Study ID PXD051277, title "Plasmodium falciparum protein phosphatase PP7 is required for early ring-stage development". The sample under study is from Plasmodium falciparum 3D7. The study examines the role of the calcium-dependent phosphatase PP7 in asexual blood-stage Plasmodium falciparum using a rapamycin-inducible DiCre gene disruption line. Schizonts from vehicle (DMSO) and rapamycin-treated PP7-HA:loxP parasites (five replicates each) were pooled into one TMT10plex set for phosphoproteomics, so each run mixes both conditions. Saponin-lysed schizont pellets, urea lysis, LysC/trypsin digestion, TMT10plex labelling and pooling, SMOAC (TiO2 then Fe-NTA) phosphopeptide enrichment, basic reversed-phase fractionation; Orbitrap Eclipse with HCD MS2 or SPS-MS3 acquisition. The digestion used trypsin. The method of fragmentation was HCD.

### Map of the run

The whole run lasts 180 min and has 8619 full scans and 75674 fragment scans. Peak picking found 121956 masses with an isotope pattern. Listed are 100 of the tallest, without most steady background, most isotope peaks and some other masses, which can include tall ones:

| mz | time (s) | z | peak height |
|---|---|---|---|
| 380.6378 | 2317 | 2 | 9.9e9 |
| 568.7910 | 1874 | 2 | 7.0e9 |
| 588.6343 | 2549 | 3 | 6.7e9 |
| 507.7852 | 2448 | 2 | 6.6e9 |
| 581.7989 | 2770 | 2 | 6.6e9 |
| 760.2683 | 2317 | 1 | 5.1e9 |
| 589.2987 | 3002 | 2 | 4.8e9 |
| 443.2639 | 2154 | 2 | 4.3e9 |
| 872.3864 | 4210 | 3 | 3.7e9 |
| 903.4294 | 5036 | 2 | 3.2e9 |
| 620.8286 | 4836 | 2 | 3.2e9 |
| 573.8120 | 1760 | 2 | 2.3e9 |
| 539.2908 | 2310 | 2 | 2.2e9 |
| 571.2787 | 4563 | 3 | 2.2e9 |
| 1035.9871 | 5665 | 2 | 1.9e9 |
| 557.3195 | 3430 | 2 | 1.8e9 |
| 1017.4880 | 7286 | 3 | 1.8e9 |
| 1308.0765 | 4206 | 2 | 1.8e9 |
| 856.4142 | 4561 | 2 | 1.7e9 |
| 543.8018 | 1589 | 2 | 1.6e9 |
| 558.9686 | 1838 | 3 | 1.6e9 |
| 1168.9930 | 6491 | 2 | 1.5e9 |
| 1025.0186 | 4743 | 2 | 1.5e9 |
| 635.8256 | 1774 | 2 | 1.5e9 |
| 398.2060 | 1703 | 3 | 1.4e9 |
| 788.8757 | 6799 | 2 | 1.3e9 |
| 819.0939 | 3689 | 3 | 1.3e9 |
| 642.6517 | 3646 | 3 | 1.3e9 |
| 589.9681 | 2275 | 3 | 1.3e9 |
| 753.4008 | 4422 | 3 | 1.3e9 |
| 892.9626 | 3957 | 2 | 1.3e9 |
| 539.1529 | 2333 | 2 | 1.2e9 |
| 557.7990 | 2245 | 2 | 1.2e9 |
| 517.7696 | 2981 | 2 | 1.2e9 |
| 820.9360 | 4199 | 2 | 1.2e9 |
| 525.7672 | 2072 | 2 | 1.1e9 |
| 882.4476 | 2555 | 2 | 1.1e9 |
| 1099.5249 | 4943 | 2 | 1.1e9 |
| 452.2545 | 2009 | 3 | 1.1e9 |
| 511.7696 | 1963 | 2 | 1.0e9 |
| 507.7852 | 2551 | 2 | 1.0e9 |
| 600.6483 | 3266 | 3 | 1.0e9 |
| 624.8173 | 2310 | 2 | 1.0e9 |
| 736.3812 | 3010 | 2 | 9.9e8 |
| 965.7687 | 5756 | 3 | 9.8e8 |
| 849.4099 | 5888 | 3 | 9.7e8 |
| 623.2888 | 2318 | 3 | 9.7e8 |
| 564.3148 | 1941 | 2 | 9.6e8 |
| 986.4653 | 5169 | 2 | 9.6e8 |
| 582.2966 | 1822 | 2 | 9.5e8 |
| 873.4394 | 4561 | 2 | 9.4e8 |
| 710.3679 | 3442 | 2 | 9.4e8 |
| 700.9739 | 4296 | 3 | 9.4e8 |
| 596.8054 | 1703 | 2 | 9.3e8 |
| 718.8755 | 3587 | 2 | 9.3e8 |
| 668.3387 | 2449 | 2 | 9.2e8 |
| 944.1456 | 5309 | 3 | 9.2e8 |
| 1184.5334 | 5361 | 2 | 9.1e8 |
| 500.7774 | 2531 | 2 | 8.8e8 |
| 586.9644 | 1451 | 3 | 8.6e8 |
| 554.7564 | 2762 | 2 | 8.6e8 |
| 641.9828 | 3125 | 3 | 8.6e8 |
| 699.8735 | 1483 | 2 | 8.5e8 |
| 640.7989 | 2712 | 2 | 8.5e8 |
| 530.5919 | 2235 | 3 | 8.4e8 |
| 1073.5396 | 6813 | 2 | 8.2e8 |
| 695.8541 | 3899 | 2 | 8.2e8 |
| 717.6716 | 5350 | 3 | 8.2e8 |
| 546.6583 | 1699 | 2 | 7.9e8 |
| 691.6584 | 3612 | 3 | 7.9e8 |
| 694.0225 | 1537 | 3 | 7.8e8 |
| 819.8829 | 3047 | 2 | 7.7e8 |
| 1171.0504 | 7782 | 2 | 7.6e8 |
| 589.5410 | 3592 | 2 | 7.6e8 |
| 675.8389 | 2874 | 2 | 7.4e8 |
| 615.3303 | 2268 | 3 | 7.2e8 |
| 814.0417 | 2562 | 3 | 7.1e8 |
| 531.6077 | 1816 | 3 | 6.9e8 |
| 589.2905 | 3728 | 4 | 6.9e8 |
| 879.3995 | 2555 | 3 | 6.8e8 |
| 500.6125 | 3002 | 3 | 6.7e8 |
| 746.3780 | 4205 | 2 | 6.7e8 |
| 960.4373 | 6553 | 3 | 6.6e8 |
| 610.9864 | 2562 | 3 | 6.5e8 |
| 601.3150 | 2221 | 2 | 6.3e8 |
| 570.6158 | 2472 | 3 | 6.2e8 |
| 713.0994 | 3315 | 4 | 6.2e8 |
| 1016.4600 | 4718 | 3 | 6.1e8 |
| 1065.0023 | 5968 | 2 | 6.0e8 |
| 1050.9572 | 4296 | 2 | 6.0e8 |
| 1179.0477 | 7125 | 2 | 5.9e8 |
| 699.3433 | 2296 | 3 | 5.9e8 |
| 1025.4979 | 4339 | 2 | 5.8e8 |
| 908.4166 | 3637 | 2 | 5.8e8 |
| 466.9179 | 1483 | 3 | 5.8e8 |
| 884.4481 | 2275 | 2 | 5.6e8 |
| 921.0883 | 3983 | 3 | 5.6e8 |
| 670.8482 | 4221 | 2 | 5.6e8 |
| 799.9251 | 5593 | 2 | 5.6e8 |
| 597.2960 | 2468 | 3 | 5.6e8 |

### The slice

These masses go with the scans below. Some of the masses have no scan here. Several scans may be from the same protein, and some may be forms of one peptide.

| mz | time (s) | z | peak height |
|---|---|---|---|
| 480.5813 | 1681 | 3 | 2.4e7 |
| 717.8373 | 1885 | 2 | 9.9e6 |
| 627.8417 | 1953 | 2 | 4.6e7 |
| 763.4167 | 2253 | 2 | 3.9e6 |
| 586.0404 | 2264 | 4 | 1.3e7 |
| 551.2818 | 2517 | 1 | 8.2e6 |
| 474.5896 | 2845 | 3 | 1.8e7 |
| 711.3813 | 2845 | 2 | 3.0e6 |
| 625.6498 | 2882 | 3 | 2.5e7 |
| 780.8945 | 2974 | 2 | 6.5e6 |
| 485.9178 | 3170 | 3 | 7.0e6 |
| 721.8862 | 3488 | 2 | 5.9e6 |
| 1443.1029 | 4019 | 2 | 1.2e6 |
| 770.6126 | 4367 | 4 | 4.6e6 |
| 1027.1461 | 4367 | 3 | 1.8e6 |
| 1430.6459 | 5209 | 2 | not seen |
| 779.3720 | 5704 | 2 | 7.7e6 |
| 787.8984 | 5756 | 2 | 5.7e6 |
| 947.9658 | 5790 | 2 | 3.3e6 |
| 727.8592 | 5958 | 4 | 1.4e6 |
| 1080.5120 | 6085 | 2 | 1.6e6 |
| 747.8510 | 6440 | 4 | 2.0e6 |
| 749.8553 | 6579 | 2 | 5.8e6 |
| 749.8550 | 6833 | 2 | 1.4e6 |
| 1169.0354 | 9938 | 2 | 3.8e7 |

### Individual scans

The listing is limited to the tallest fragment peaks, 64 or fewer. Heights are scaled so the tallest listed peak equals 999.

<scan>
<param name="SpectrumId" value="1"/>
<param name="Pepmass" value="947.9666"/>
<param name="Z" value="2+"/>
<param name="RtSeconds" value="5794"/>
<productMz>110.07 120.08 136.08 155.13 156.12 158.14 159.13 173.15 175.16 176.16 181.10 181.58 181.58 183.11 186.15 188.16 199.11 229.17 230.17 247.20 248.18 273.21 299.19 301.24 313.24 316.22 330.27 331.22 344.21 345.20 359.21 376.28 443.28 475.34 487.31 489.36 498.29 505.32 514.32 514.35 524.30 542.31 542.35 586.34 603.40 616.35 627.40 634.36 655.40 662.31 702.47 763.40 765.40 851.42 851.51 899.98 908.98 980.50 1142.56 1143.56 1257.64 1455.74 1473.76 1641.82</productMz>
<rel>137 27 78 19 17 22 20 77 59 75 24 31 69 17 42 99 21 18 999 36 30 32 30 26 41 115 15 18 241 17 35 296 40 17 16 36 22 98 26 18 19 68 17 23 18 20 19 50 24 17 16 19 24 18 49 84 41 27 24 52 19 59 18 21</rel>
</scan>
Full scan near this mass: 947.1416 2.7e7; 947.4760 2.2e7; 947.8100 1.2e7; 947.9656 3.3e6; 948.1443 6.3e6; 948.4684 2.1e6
ID: [TMT6plex]-NPTIYS[Phospho]FEEEK[TMT6plex] (confidence 0.90); alternatively [TMT6plex]-NPTIY[Phospho]SFEEEK[TMT6plex] (confidence 0.05)
Same sequence; the site is what is uncertain.
Explained peaks (top candidate): 230.17 whole tag; 376.28 y1; 344.21 b1; 316.22 a1; 505.32 y2; 136.08 immonium Y; 542.31 b3; 634.36 y3; 120.08 immonium F; 514.32 a3; 655.40 b4; 1142.56 y7-H3PO4; 616.35 y3-H2O; 627.40 a4; 524.30 b3-H2O; 763.40 y4; 487.31 y2-H2O

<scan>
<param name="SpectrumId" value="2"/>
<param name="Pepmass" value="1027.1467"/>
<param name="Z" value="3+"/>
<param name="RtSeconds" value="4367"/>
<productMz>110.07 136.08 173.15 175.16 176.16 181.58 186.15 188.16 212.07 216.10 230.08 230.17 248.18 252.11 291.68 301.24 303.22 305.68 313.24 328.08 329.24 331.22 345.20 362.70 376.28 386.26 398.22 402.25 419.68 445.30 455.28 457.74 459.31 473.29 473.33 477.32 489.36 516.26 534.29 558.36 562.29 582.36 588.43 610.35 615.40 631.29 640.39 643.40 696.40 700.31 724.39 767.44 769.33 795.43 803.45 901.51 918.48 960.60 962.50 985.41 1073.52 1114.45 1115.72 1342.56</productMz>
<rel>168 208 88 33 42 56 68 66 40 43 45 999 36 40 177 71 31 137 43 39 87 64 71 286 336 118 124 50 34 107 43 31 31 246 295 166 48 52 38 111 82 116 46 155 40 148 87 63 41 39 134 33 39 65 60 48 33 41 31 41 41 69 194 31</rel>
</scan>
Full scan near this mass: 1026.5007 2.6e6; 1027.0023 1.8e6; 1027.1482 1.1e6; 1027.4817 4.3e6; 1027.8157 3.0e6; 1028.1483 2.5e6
ID: [TMT6plex]-TAC[Carbamidomethyl]IEADT[Phospho]S[Phospho]DNHK[TMT6plex]EDADVIK[TMT6plex] (confidence 0.90)
Explained peaks: 230.17 whole tag; 376.28 y1; 110.07 immonium H; 562.29 b3; 331.22 b1; 402.25 b2; 489.36 y2; 588.43 y3; 1073.52 b8-H3PO4; 534.29 a3; 303.22 a1

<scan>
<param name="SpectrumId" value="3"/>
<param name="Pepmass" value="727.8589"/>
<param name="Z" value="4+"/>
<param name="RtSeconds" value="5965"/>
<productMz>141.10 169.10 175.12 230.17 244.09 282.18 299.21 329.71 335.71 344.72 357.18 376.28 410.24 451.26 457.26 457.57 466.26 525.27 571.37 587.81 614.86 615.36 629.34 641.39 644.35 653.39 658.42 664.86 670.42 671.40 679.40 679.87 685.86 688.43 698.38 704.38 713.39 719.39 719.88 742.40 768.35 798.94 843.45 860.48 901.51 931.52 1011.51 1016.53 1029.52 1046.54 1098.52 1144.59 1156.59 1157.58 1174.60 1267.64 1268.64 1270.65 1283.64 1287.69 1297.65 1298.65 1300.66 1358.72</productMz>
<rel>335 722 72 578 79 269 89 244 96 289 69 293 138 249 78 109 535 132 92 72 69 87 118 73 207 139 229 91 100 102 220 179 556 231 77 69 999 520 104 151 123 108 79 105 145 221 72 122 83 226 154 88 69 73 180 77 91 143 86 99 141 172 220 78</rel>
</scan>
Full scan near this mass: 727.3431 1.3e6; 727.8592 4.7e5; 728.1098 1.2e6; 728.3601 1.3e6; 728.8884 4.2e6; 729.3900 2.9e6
ID: [TMT6plex]-IIDNHRYNDILLNDS[Phospho]NSANLER (confidence 0.40); alternatively [TMT6plex]-IIDNHRYNDILLNDSNS[Phospho]ANLER (confidence 0.20); alternatively something unlisted (confidence 0.40)
Same sequence; the site is what is uncertain.
Explained peaks (top candidate): 230.17 whole tag; 685.86 b9^2; 742.40 b10^2; 457.57 b9^3; 798.94 b11^2; 571.37 b3; 175.12 y1

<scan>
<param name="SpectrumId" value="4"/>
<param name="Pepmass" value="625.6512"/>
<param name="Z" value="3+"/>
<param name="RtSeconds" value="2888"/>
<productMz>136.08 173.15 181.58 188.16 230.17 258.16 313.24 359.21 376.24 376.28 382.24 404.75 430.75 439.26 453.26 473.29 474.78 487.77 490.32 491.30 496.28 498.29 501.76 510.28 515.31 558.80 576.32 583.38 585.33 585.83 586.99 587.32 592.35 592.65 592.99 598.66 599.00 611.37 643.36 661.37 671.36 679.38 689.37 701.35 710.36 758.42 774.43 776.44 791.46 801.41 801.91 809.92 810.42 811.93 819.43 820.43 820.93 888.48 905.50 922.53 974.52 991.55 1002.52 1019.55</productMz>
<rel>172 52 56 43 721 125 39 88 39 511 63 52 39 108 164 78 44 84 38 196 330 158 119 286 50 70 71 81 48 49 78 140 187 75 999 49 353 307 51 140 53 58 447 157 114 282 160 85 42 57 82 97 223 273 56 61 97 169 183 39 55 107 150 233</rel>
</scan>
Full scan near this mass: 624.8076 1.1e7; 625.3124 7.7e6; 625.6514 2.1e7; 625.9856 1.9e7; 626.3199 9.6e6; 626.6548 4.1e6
ID: [TMT6plex]-ERLYNNPS[Phospho]TDK[TMT6plex] (confidence 0.95)
Explained peaks: 592.99 p-H3PO4^3; 230.17 whole tag; 376.28 y1; 611.37 b3-NH3; 510.28 b6^2; 758.42 y5-H3PO4; 1019.55 b6; 491.30 y2; 592.35 y3; 905.50 b5; 136.08 immonium Y; 888.48 b5-NH3; 453.26 b5^2; 774.43 b4-NH3; 498.29 b2-NH3; 701.35 b10-H3PO4^2; 1002.52 b6-NH3; 661.37 y4-H3PO4; 258.16 b2^2; 501.76 b6-NH3^2; 991.55 a6; 359.21 b1; 473.29 y2-H2O; 558.80 b7^2; 515.31 b2; 791.46 b4

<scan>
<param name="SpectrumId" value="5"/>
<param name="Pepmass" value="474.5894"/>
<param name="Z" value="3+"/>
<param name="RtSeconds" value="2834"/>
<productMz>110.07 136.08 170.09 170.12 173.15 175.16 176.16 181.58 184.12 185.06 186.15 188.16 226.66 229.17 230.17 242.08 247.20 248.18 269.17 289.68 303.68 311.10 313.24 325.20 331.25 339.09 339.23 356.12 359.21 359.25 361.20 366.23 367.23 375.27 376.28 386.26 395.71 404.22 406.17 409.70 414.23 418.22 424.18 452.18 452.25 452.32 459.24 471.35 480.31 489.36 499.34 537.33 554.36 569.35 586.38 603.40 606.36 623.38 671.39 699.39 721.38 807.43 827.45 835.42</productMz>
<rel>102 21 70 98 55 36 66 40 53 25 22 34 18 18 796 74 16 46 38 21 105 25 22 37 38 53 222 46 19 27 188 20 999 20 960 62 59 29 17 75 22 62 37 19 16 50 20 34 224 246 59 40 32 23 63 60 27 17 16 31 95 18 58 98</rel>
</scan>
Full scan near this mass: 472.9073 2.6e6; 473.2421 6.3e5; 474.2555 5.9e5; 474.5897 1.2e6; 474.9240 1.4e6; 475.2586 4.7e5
ID: [TMT6plex]-HIGS[Phospho]DNLK[TMT6plex] (confidence 0.99)
Explained peaks: 367.23 b1; 376.28 y1; 230.17 whole tag; 489.36 y2; 480.31 b2; 339.23 a1; 361.20 b5-H3PO4^2; 303.68 b4-H3PO4^2; 110.07 immonium H; 835.42 b6-H3PO4; 721.38 b5-H3PO4; 586.38 y3-NH3; 418.22 b6-H3PO4^2; 603.40 y3; 184.12 b1^2; 452.32 a2; 537.33 b3; 269.17 b3^2; 471.35 y2-H2O; 359.25 y1-NH3; 606.36 b4-H3PO4

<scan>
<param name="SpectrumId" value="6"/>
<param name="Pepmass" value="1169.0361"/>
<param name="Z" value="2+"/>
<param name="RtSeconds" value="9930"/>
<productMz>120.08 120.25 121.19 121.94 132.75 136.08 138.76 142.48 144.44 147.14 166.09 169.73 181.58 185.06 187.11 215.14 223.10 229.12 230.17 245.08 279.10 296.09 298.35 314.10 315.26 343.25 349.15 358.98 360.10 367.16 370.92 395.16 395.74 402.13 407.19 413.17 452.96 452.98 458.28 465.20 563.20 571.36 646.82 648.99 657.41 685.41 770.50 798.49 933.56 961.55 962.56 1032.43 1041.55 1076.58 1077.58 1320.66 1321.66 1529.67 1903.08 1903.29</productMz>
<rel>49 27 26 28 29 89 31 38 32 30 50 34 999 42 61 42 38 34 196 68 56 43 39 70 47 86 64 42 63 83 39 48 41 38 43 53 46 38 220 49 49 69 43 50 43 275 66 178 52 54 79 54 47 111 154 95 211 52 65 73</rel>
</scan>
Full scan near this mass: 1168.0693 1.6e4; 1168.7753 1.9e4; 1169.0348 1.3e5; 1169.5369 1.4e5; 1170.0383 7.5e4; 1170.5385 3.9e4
ID: [TMT6plex]-IDLNLYDEDVES[Phospho]DVELF (confidence 0.99)
Explained peaks: 685.41 b4; 458.28 b2; 230.17 whole tag; 798.49 b5; 1076.58 b7; 1320.66 b9; 136.08 immonium Y; 343.25 b1; 571.36 b3; 770.50 a5; 360.10 int(DED); 961.55 b6; 933.56 a6; 166.09 y1; 120.08 immonium F; 315.26 a1; 657.41 a4

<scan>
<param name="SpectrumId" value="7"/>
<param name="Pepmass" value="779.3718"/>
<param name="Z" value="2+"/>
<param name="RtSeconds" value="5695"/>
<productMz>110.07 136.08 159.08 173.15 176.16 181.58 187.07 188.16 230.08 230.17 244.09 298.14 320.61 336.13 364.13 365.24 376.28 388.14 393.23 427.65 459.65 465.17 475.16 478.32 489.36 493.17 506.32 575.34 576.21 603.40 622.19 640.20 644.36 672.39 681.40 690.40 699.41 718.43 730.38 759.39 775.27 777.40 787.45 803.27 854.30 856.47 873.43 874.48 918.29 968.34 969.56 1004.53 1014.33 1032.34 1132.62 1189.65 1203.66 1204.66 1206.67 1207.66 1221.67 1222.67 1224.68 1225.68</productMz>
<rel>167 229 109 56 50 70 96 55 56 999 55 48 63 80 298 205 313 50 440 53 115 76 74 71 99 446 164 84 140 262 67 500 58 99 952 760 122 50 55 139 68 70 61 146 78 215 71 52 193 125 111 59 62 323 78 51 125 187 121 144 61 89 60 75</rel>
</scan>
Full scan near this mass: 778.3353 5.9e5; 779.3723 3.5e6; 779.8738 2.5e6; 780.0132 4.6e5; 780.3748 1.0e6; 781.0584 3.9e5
ID: [TMT6plex]-YIS[Phospho]S[Phospho]DNLK[TMT6plex] (confidence 0.99)
Explained peaks: 230.17 whole tag; 393.23 b1; 376.28 y1; 603.40 y3; 136.08 immonium Y; 365.24 a1; 506.32 b2; 489.36 y2; 575.34 b3-H3PO4; 478.32 a2; 787.45 y5-H3PO4; 730.38 p-H3PO4^2; 718.43 y4

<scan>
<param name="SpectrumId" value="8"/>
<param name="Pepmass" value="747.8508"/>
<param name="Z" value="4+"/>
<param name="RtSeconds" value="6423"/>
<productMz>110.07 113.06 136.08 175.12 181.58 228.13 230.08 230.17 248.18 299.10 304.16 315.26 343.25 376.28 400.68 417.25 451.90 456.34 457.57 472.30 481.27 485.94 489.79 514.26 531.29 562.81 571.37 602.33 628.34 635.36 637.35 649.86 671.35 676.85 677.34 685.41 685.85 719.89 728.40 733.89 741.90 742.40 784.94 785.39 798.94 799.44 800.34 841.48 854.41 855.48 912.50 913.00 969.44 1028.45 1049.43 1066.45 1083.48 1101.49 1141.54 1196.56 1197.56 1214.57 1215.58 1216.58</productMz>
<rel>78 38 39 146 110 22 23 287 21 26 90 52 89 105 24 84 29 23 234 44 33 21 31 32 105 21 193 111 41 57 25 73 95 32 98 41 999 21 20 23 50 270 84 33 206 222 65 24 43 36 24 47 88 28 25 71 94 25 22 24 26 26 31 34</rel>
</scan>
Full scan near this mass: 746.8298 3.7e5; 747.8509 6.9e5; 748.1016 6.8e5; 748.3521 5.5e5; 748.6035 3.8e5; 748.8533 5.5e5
ID: [TMT6plex]-IIDNHRYNDILLNDS[Phospho]NS[Phospho]ANLER (confidence 0.99)
Explained peaks: 685.85 b9^2; 230.17 whole tag; 742.40 b10^2; 457.57 b9^3; 799.44 b11^2 13C; 798.94 b11^2; 571.37 b3; 175.12 y1; 602.33 y5; 531.29 y4; 677.34 b9-NH3^2; 671.35 y6-H3PO4; 304.16 y2; 343.25 b1; 417.25 y3; 110.07 immonium H; 315.26 a1; 913.00 b13^2 13C; 628.34 b8^2; 685.41 b4; 136.08 immonium Y; 855.48 b12^2; 481.27 b6-NH3^2; 785.39 y7-H3PO4; 514.26 y4-NH3; 676.85 b9-H2O^2; 489.79 b6^2; 912.50 b13^2; 230.08 int(DN); 456.34 b2; 733.89 b10-NH3^2; 228.13 int(LN); 562.81 b7-NH3^2

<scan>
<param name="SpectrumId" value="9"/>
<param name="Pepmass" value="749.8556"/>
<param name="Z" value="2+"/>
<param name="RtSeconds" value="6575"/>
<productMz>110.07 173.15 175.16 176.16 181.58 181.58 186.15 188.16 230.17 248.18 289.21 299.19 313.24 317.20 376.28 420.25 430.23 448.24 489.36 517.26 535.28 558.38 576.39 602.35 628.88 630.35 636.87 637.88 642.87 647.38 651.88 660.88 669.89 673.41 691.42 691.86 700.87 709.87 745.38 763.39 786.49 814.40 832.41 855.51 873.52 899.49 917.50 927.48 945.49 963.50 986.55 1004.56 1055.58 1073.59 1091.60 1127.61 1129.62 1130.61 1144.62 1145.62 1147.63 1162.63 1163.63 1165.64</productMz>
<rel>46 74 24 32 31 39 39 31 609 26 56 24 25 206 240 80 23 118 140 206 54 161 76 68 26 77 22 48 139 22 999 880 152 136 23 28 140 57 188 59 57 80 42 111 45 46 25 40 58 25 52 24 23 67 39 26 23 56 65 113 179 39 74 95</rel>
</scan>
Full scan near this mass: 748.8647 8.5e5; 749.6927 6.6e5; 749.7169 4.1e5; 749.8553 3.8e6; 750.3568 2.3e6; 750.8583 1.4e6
ID: [TMT6plex]-SMS[Phospho]IDS[Phospho]LK[TMT6plex] (confidence 0.75); alternatively [TMT6plex]-S[Phospho]MSIDS[Phospho]LK[TMT6plex] (confidence 0.25)
Same sequence; the site is what is uncertain.
Explained peaks (top candidate): 230.17 whole tag; 376.28 y1; 517.26 b3-H3PO4; 317.20 b1; 745.38 b5-H3PO4; 558.38 y3-H3PO4; 700.87 p-H3PO4^2; 489.36 y2; 673.41 y4-H3PO4; 448.24 b2; 420.25 a2; 630.35 b4-H3PO4; 786.49 y5-H3PO4; 289.21 a1; 430.23 b2-H2O

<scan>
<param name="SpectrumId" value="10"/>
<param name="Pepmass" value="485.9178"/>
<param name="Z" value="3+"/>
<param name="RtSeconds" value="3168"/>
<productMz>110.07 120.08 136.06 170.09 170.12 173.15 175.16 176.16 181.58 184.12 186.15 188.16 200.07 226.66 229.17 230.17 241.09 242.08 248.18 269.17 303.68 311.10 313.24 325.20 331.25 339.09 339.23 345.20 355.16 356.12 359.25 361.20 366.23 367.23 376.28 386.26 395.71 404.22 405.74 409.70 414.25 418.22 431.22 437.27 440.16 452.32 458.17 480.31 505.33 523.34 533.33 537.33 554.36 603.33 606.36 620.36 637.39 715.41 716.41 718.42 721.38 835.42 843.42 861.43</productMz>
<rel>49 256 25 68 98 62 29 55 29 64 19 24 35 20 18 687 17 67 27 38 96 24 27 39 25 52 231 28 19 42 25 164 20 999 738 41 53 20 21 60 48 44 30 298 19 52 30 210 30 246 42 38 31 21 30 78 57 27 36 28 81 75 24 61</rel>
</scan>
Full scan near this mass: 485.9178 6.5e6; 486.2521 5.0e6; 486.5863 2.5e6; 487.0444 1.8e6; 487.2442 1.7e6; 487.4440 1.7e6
ID: [TMT6plex]-HIGS[Phospho]DNFK[TMT6plex] (confidence 0.99)
Explained peaks: 367.23 b1; 376.28 y1; 230.17 whole tag; 120.08 immonium F; 523.34 y2; 339.23 a1; 480.31 b2; 361.20 b5-H3PO4^2; 303.68 b4-H3PO4^2; 721.38 b5-H3PO4; 620.36 y3-NH3; 835.42 b6-H3PO4; 184.12 b1^2; 637.39 y3; 452.32 a2; 110.07 immonium H; 418.22 b6-H3PO4^2; 269.17 b3^2; 537.33 b3; 606.36 b4-H3PO4; 505.33 y2-H2O; 359.25 y1-NH3

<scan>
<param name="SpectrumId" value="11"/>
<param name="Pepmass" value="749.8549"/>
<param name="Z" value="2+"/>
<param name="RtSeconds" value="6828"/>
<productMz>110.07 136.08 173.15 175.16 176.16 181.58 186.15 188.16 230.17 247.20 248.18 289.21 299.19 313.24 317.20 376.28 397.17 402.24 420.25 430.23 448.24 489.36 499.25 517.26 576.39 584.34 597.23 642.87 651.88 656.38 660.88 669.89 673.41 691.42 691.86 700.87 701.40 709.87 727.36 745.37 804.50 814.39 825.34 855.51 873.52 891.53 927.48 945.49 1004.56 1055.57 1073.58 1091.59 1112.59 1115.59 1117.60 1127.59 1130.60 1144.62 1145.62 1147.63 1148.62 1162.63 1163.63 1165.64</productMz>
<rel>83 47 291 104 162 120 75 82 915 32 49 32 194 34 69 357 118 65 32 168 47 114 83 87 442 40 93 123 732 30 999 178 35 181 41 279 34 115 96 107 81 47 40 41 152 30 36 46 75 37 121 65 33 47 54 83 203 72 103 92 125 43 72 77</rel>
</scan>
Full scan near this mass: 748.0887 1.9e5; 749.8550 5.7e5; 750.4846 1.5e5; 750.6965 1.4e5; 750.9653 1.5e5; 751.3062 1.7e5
ID: [TMT6plex]-S[Phospho]MS[Phospho]IDSLK[TMT6plex] (confidence 0.99)
Explained peaks: 230.17 whole tag; 576.39 y3; 376.28 y1; 700.87 p-H3PO4^2; 691.42 y4; 430.23 b2-H3PO4; 873.52 y6-H3PO4; 397.17 b1; 489.36 y2; 597.23 b3-H3PO4; 804.50 y5; 1004.56 y7-H3PO4; 825.34 b5-H3PO4; 673.41 y4-H2O

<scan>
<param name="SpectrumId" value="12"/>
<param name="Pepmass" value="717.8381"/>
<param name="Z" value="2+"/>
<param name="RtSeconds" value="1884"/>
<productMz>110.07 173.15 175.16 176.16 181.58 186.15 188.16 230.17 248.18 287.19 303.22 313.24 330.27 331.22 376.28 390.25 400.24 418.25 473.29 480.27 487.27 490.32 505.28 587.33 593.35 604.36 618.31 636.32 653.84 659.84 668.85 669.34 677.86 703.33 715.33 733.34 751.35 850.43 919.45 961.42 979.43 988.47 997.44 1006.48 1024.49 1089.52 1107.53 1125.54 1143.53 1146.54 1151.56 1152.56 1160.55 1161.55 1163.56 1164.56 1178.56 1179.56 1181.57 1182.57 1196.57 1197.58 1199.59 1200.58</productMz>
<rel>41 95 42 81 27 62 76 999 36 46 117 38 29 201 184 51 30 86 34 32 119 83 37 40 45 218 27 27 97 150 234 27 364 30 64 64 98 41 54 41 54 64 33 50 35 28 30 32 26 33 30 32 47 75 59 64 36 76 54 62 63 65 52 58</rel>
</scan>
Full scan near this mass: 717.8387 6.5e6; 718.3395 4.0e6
ID: [TMT6plex]-TSS[Phospho]MDNNK[TMT6plex] (confidence 0.98)
Explained peaks: 230.17 whole tag; 668.85 p-H3PO4^2; 604.36 y3; 331.22 b1; 376.28 y1; 487.27 b3-H3PO4; 303.22 a1; 418.25 b2; 490.32 y2; 733.34 b5-H3PO4; 919.45 y6-H3PO4; 390.25 a2; 1006.48 y7-H3PO4; 961.42 b7-H3PO4; 850.43 y5; 587.33 y3-NH3; 473.29 y2-NH3; 400.24 b2-H2O; 618.31 b4-H3PO4

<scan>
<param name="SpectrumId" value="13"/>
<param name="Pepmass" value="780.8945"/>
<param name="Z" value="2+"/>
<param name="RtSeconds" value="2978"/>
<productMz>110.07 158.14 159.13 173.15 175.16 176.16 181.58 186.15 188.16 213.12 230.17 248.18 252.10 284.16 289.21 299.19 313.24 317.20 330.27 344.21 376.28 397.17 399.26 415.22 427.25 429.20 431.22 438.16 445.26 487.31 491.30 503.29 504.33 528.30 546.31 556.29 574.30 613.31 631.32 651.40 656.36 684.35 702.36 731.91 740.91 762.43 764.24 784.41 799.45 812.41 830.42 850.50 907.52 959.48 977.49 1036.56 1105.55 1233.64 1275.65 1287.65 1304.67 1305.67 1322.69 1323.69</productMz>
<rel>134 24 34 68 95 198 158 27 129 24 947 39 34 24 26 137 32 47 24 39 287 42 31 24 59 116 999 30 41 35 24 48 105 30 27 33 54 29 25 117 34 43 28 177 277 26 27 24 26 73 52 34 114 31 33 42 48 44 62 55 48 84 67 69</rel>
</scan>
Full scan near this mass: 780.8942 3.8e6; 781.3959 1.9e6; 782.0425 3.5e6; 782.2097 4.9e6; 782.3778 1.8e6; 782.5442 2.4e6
ID: [TMT6plex]-S[Phospho]QEGAQFQK[TMT6plex] (confidence 0.99)
Explained peaks: 230.17 whole tag; 376.28 y1; 731.91 p-H3PO4^2; 651.40 y3; 907.52 y6; 504.33 y2; 812.41 b6-H3PO4; 427.25 b2-H3PO4; 574.30 y8-NH3^2; 684.35 b5-H3PO4; 397.17 b1; 1036.56 y7; 487.31 y2-NH3; 850.50 y5; 556.29 b3-H3PO4; 959.48 b7-H3PO4; 613.31 b4-H3PO4; 762.43 y4-NH3

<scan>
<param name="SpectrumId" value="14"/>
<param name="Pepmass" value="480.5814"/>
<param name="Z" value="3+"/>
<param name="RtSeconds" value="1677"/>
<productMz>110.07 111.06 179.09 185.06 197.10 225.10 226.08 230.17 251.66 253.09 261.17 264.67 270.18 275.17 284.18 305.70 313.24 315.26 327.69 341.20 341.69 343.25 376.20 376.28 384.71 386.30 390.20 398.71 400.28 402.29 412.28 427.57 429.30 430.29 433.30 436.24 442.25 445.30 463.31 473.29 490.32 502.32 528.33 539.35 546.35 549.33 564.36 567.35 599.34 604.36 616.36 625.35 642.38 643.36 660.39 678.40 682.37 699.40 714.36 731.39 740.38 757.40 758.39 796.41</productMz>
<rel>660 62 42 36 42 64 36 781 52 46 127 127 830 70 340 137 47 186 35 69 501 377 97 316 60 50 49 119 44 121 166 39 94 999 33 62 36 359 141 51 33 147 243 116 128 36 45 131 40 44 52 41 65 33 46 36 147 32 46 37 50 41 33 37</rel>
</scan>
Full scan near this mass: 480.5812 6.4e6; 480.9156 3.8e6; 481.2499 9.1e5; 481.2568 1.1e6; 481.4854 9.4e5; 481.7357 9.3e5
ID: [TMT6plex]-ISHDNT[Phospho]SK[TMT6plex] (confidence 0.65); alternatively [TMT6plex]-ISHDNTS[Phospho]K[TMT6plex] (confidence 0.35)
Same sequence; the site is what is uncertain.
Explained peaks (top candidate): 430.29 b2; 230.17 whole tag; 110.07 immonium H; 341.69 b4^2; 343.25 b1; 445.30 y2-H2O; 284.18 b3^2; 376.28 y1; 315.26 a1; 412.28 b2-H2O; 682.37 b4; 463.31 y2; 567.35 b3; 546.35 y3-H3PO4; 402.29 a2; 398.71 b5^2; 539.35 a3; 275.17 b3-H2O^2; 225.10 int(SH); 390.20 b5-NH3^2; 253.09 int(HD); 660.39 y4-H3PO4; 197.10 int(SH-CO); 796.41 b5; 549.33 b3-H2O

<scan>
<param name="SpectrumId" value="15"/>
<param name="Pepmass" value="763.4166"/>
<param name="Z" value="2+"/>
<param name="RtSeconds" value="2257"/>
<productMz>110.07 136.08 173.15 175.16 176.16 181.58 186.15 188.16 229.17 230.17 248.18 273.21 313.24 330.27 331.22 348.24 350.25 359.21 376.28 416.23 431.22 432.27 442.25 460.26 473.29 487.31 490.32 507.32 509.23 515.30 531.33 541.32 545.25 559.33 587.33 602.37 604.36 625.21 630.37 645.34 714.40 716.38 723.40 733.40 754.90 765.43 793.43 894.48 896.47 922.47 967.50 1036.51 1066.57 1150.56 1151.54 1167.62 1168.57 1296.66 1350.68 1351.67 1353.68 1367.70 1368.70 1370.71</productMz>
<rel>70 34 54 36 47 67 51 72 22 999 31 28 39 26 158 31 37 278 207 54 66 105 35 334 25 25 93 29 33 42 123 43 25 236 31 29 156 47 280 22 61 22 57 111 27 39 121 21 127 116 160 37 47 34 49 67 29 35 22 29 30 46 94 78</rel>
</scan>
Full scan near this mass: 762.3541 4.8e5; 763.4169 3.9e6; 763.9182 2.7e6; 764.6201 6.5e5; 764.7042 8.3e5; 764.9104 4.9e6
ID: [TMT6plex]-ETVAYENNK[TMT6plex] (confidence 0.99)
Explained peaks: 230.17 whole tag; 460.26 b2; 630.37 b4; 359.21 b1; 559.33 b3; 376.28 y1; 967.50 y6; 331.22 a1; 604.36 y3; 896.47 y5; 531.33 a3; 793.43 b5; 922.47 b6; 733.40 y4; 432.27 a2; 490.32 y2; 1167.62 y8; 1066.57 y7; 541.32 b3-H2O; 765.43 a5; 1036.51 b7; 442.25 b2-H2O; 1150.56 b8; 136.08 immonium Y; 587.33 y3-NH3; 602.37 a4; 754.90 p-NH3^2; 473.29 y2-NH3; 716.38 y4-NH3; 894.48 a6

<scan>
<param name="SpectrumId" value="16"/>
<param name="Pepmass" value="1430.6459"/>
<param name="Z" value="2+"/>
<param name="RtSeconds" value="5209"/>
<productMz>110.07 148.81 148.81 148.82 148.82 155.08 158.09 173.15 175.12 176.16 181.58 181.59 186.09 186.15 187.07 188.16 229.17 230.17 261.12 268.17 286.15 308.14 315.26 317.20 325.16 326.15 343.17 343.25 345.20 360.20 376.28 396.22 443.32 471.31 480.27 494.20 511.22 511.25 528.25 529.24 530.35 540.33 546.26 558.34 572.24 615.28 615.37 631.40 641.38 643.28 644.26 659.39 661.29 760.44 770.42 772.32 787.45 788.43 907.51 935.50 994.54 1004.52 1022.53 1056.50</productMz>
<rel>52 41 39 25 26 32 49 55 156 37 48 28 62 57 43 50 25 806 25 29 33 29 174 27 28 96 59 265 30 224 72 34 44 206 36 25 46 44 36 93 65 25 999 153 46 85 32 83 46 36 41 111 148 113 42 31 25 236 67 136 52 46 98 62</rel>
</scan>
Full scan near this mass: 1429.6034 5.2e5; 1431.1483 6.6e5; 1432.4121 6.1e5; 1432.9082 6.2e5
ID: not identified

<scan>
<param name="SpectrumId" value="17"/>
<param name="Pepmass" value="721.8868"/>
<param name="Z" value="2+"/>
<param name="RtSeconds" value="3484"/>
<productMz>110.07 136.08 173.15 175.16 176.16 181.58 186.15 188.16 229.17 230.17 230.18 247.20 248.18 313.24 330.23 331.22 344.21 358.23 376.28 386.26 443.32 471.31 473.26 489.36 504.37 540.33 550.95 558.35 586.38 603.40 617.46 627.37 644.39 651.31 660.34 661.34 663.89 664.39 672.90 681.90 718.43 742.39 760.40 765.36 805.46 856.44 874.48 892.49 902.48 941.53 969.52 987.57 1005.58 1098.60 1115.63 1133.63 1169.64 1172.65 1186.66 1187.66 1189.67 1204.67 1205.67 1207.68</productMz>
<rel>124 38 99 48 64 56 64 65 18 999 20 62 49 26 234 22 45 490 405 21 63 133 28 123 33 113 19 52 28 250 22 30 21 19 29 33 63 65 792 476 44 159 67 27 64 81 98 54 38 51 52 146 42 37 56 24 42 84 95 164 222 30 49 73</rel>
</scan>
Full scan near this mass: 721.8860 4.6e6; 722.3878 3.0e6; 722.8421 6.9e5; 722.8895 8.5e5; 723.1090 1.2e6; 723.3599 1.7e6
ID: [TMT6plex]-QIS[Phospho]SDNLK[TMT6plex] (confidence 0.55); alternatively [TMT6plex]-QISS[Phospho]DNLK[TMT6plex] (confidence 0.40)
Same sequence; the site is what is uncertain.
Explained peaks (top candidate): 230.17 whole tag; 672.90 p-H3PO4^2; 358.23 b1; 376.28 y1; 603.40 y3; 330.23 a1; 742.39 b5-H3PO4; 987.57 y7-H3PO4; 471.31 b2; 489.36 y2; 540.33 b3-H3PO4; 874.48 y6-H3PO4; 856.44 b6-H3PO4; 805.46 y5; 443.32 a2; 969.52 b7-H3PO4; 718.43 y4; 627.37 b4-H3PO4; 586.38 y3-NH3

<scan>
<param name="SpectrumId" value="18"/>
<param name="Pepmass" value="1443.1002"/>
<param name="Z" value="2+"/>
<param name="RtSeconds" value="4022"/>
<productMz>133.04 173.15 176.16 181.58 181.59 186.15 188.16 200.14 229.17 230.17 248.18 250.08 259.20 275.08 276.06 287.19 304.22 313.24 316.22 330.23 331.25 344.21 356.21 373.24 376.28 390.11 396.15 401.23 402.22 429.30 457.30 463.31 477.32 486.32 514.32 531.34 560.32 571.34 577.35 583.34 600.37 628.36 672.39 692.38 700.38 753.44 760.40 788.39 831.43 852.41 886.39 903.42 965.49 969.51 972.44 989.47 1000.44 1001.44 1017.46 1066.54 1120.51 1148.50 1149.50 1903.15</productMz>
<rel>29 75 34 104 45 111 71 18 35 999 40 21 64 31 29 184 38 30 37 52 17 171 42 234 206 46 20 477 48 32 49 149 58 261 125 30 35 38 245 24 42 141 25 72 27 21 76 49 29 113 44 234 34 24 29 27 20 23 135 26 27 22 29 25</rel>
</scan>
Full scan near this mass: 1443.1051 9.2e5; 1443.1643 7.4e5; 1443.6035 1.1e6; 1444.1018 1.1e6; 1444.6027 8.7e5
ID: [TMT6plex]-GNINC[Carbamidomethyl]DNMTC[Carbamidomethyl]ES[Phospho]NTIC[Carbamidomethyl]DNSK[TMT6plex] (confidence 0.60); alternatively [TMT6plex]-GNINC[Carbamidomethyl]DNMT[Phospho]C[Carbamidomethyl]ESNTIC[Carbamidomethyl]DNSK[TMT6plex] (confidence 0.35)
Same sequence; the site is what is uncertain.
Explained peaks (top candidate): 230.17 whole tag; 401.23 b2; 486.32 a3; 577.35 y3; 373.24 a2; 903.42 b6; 376.28 y1; 287.19 b1; 463.31 y2; 628.36 b4; 1017.46 b7; 514.32 b3; 852.41 y5; 760.40 a5; 692.38 y4; 259.20 a1; 788.39 b5; 390.11 int(NC[Carbamidomethyl]D); 886.39 b6-NH3; 600.37 a4; 560.32 y3-NH3; 965.49 y6; 275.08 int(NC[Carbamidomethyl]); 133.04 immonium C(cam); 1149.50 b8 13C; 276.06 int(C[Carbamidomethyl]D); 1120.51 a8; 989.47 a7; 1066.54 y7; 1001.44 b7-NH3 13C; 1148.50 b8; 1000.44 b7-NH3

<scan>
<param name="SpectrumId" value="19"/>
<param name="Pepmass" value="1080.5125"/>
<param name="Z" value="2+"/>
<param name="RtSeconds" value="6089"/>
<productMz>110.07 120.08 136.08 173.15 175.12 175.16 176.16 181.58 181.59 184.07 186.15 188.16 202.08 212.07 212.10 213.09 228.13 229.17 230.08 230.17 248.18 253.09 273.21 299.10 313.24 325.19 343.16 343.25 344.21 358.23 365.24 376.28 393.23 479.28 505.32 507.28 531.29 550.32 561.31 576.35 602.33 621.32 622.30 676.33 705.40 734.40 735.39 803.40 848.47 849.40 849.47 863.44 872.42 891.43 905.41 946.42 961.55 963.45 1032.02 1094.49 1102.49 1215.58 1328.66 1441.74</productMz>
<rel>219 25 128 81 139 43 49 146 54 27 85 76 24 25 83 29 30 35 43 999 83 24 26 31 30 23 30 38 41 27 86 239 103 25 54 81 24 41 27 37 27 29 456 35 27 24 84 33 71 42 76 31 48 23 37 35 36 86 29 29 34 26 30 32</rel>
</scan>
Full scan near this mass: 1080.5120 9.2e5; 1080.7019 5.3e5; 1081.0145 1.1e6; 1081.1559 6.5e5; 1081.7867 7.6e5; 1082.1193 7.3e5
Relative to scan 8, this peptide measures about 828.36 Da lighter. The peaks in common include scan 8's y1, y4 and y5.
ID: [TMT6plex]-YNDILLNDS[Phospho]NSANLER (confidence 0.95)
Explained peaks: 230.17 whole tag; 622.30 b3; 175.12 y1; 136.08 immonium Y; 393.23 b1; 365.24 a1; 735.39 b4; 507.28 b2; 849.47 b5 13C; 848.47 b5; 872.42 y8-H3PO4; 961.55 b6; 803.40 y7; 343.16 int(NDI); 602.33 y5; 479.28 a2; 531.29 y4

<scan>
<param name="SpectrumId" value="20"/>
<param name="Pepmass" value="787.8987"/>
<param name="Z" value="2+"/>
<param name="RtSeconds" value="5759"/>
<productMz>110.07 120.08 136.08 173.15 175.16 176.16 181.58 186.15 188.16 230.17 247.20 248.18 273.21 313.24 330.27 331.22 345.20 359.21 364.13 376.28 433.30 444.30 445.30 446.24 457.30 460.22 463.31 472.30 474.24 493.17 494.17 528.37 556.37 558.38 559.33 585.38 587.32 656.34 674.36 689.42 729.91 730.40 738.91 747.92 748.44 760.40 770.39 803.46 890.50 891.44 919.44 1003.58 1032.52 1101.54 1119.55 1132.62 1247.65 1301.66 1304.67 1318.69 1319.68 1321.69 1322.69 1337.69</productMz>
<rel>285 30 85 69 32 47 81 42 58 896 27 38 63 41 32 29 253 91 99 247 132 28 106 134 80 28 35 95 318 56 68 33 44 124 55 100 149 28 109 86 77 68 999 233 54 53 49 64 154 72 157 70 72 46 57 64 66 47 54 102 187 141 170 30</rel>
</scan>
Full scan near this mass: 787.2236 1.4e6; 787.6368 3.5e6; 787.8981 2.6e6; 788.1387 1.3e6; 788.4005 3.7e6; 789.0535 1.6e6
ID: [TMT6plex]-DELSNMLS[Phospho]K[TMT6plex] (confidence 0.99)
Explained peaks: 738.91 p-H3PO4^2; 230.17 whole tag; 474.24 b2; 345.20 b1; 376.28 y1; 919.44 b6; 890.50 y6-H3PO4; 587.32 b3; 446.24 a2; 558.38 y3-H3PO4; 674.36 b4; 445.30 y2-H3PO4; 689.42 y4-H3PO4; 891.44 a6; 1032.52 b7; 1003.58 y7-H3PO4; 803.46 y5-H3PO4; 1132.62 y8-H3PO4; 559.33 a3; 770.39 b5-H2O; 656.34 b4-H2O

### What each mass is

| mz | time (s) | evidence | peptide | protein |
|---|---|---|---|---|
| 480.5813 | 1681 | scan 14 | [TMT6plex]-ISHDNT[Phospho]SK[TMT6plex] (site uncertain) | CRAL/TRIO domain-containing protein, putative (C6KTA0) |
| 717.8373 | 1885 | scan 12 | [TMT6plex]-TSS[Phospho]MDNNK[TMT6plex] | CRAL/TRIO domain-containing protein, putative (C6KTA0) |
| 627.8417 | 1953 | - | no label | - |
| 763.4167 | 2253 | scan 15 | [TMT6plex]-ETVAYENNK[TMT6plex] | Ring-infected erythrocyte surface antigen (Q8IHN1) |
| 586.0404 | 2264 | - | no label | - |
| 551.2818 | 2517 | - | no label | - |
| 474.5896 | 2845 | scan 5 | [TMT6plex]-HIGS[Phospho]DNLK[TMT6plex] | CRAL/TRIO domain-containing protein, putative (C6KTA0) |
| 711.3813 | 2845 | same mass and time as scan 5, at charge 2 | [TMT6plex]-HIGS[Phospho]DNLK[TMT6plex] | CRAL/TRIO domain-containing protein, putative (C6KTA0) |
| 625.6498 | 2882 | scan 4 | [TMT6plex]-ERLYNNPS[Phospho]TDK[TMT6plex] | CRAL/TRIO domain-containing protein, putative (C6KTA0) |
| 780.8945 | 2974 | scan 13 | [TMT6plex]-S[Phospho]QEGAQFQK[TMT6plex] | Eukaryotic peptide chain release factor subunit 1 (O96203) |
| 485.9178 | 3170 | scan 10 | [TMT6plex]-HIGS[Phospho]DNFK[TMT6plex] | CRAL/TRIO domain-containing protein, putative (C6KTA0) |
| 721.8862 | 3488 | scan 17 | [TMT6plex]-QIS[Phospho]SDNLK[TMT6plex] (site uncertain) | CRAL/TRIO domain-containing protein, putative (C6KTA0) |
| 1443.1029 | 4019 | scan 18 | [TMT6plex]-GNINC[Carbamidomethyl]DNMTC[Carbamidomethyl]ES[Phospho]NTIC[Carbamidomethyl]DNSK[TMT6plex] (site uncertain) | CRAL/TRIO domain-containing protein, putative (C6KTA0) |
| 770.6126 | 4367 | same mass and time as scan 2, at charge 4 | [TMT6plex]-TAC[Carbamidomethyl]IEADT[Phospho]S[Phospho]DNHK[TMT6plex]EDADVIK[TMT6plex] | CRAL/TRIO domain-containing protein, putative (C6KTA0) |
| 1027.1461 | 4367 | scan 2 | [TMT6plex]-TAC[Carbamidomethyl]IEADT[Phospho]S[Phospho]DNHK[TMT6plex]EDADVIK[TMT6plex] | CRAL/TRIO domain-containing protein, putative (C6KTA0) |
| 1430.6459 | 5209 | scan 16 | no label | - |
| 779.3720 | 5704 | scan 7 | [TMT6plex]-YIS[Phospho]S[Phospho]DNLK[TMT6plex] | CRAL/TRIO domain-containing protein, putative (C6KTA0) |
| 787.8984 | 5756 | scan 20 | [TMT6plex]-DELSNMLS[Phospho]K[TMT6plex] | CRAL/TRIO domain-containing protein, putative (C6KTA0) |
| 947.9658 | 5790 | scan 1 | [TMT6plex]-NPTIYS[Phospho]FEEEK[TMT6plex] (site uncertain) | Ring-infected erythrocyte surface antigen (Q8IHN1) |
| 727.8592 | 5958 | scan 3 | [TMT6plex]-IIDNHRYNDILLNDS[Phospho]NSANLER (only a guess) | CRAL/TRIO domain-containing protein, putative (C6KTA0), if the peptide is right |
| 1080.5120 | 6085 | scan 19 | [TMT6plex]-YNDILLNDS[Phospho]NSANLER | CRAL/TRIO domain-containing protein, putative (C6KTA0) |
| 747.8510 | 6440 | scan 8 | [TMT6plex]-IIDNHRYNDILLNDS[Phospho]NS[Phospho]ANLER | CRAL/TRIO domain-containing protein, putative (C6KTA0) |
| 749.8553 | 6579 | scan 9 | [TMT6plex]-SMS[Phospho]IDS[Phospho]LK[TMT6plex] (site uncertain) | CRAL/TRIO domain-containing protein, putative (C6KTA0) |
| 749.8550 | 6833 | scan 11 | [TMT6plex]-S[Phospho]MS[Phospho]IDSLK[TMT6plex] | CRAL/TRIO domain-containing protein, putative (C6KTA0) |
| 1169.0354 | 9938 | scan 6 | [TMT6plex]-IDLNLYDEDVES[Phospho]DVELF | Eukaryotic peptide chain release factor subunit 1 (O96203) |

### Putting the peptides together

- Scans 1 and 15: 2 peptides of Ring-infected erythrocyte surface antigen (PF3D7_1149200, Q8IHN1). These scans cover residues 25-35 and 782-790 of its 1090 residues.
- Scans 2, 4, 5, 7, 8, 9, 10, 11, 12, 14, 17, 18, 19 and 20: 13 peptides of CRAL/TRIO domain-containing protein, putative (PF3D7_0626400, C6KTA0). These scans cover residues 337-378, 388-411, 428-443, 675-685, 756-763, 786-793, 966-974 and 980-999 of its 1159 residues. Scan 3 may belong here too.
- Scans 6 and 13: 2 peptides of Eukaryotic peptide chain release factor subunit 1 (PF3D7_0212300, O96203). These scans cover residues 390-398 and 411-427 of its 427 residues.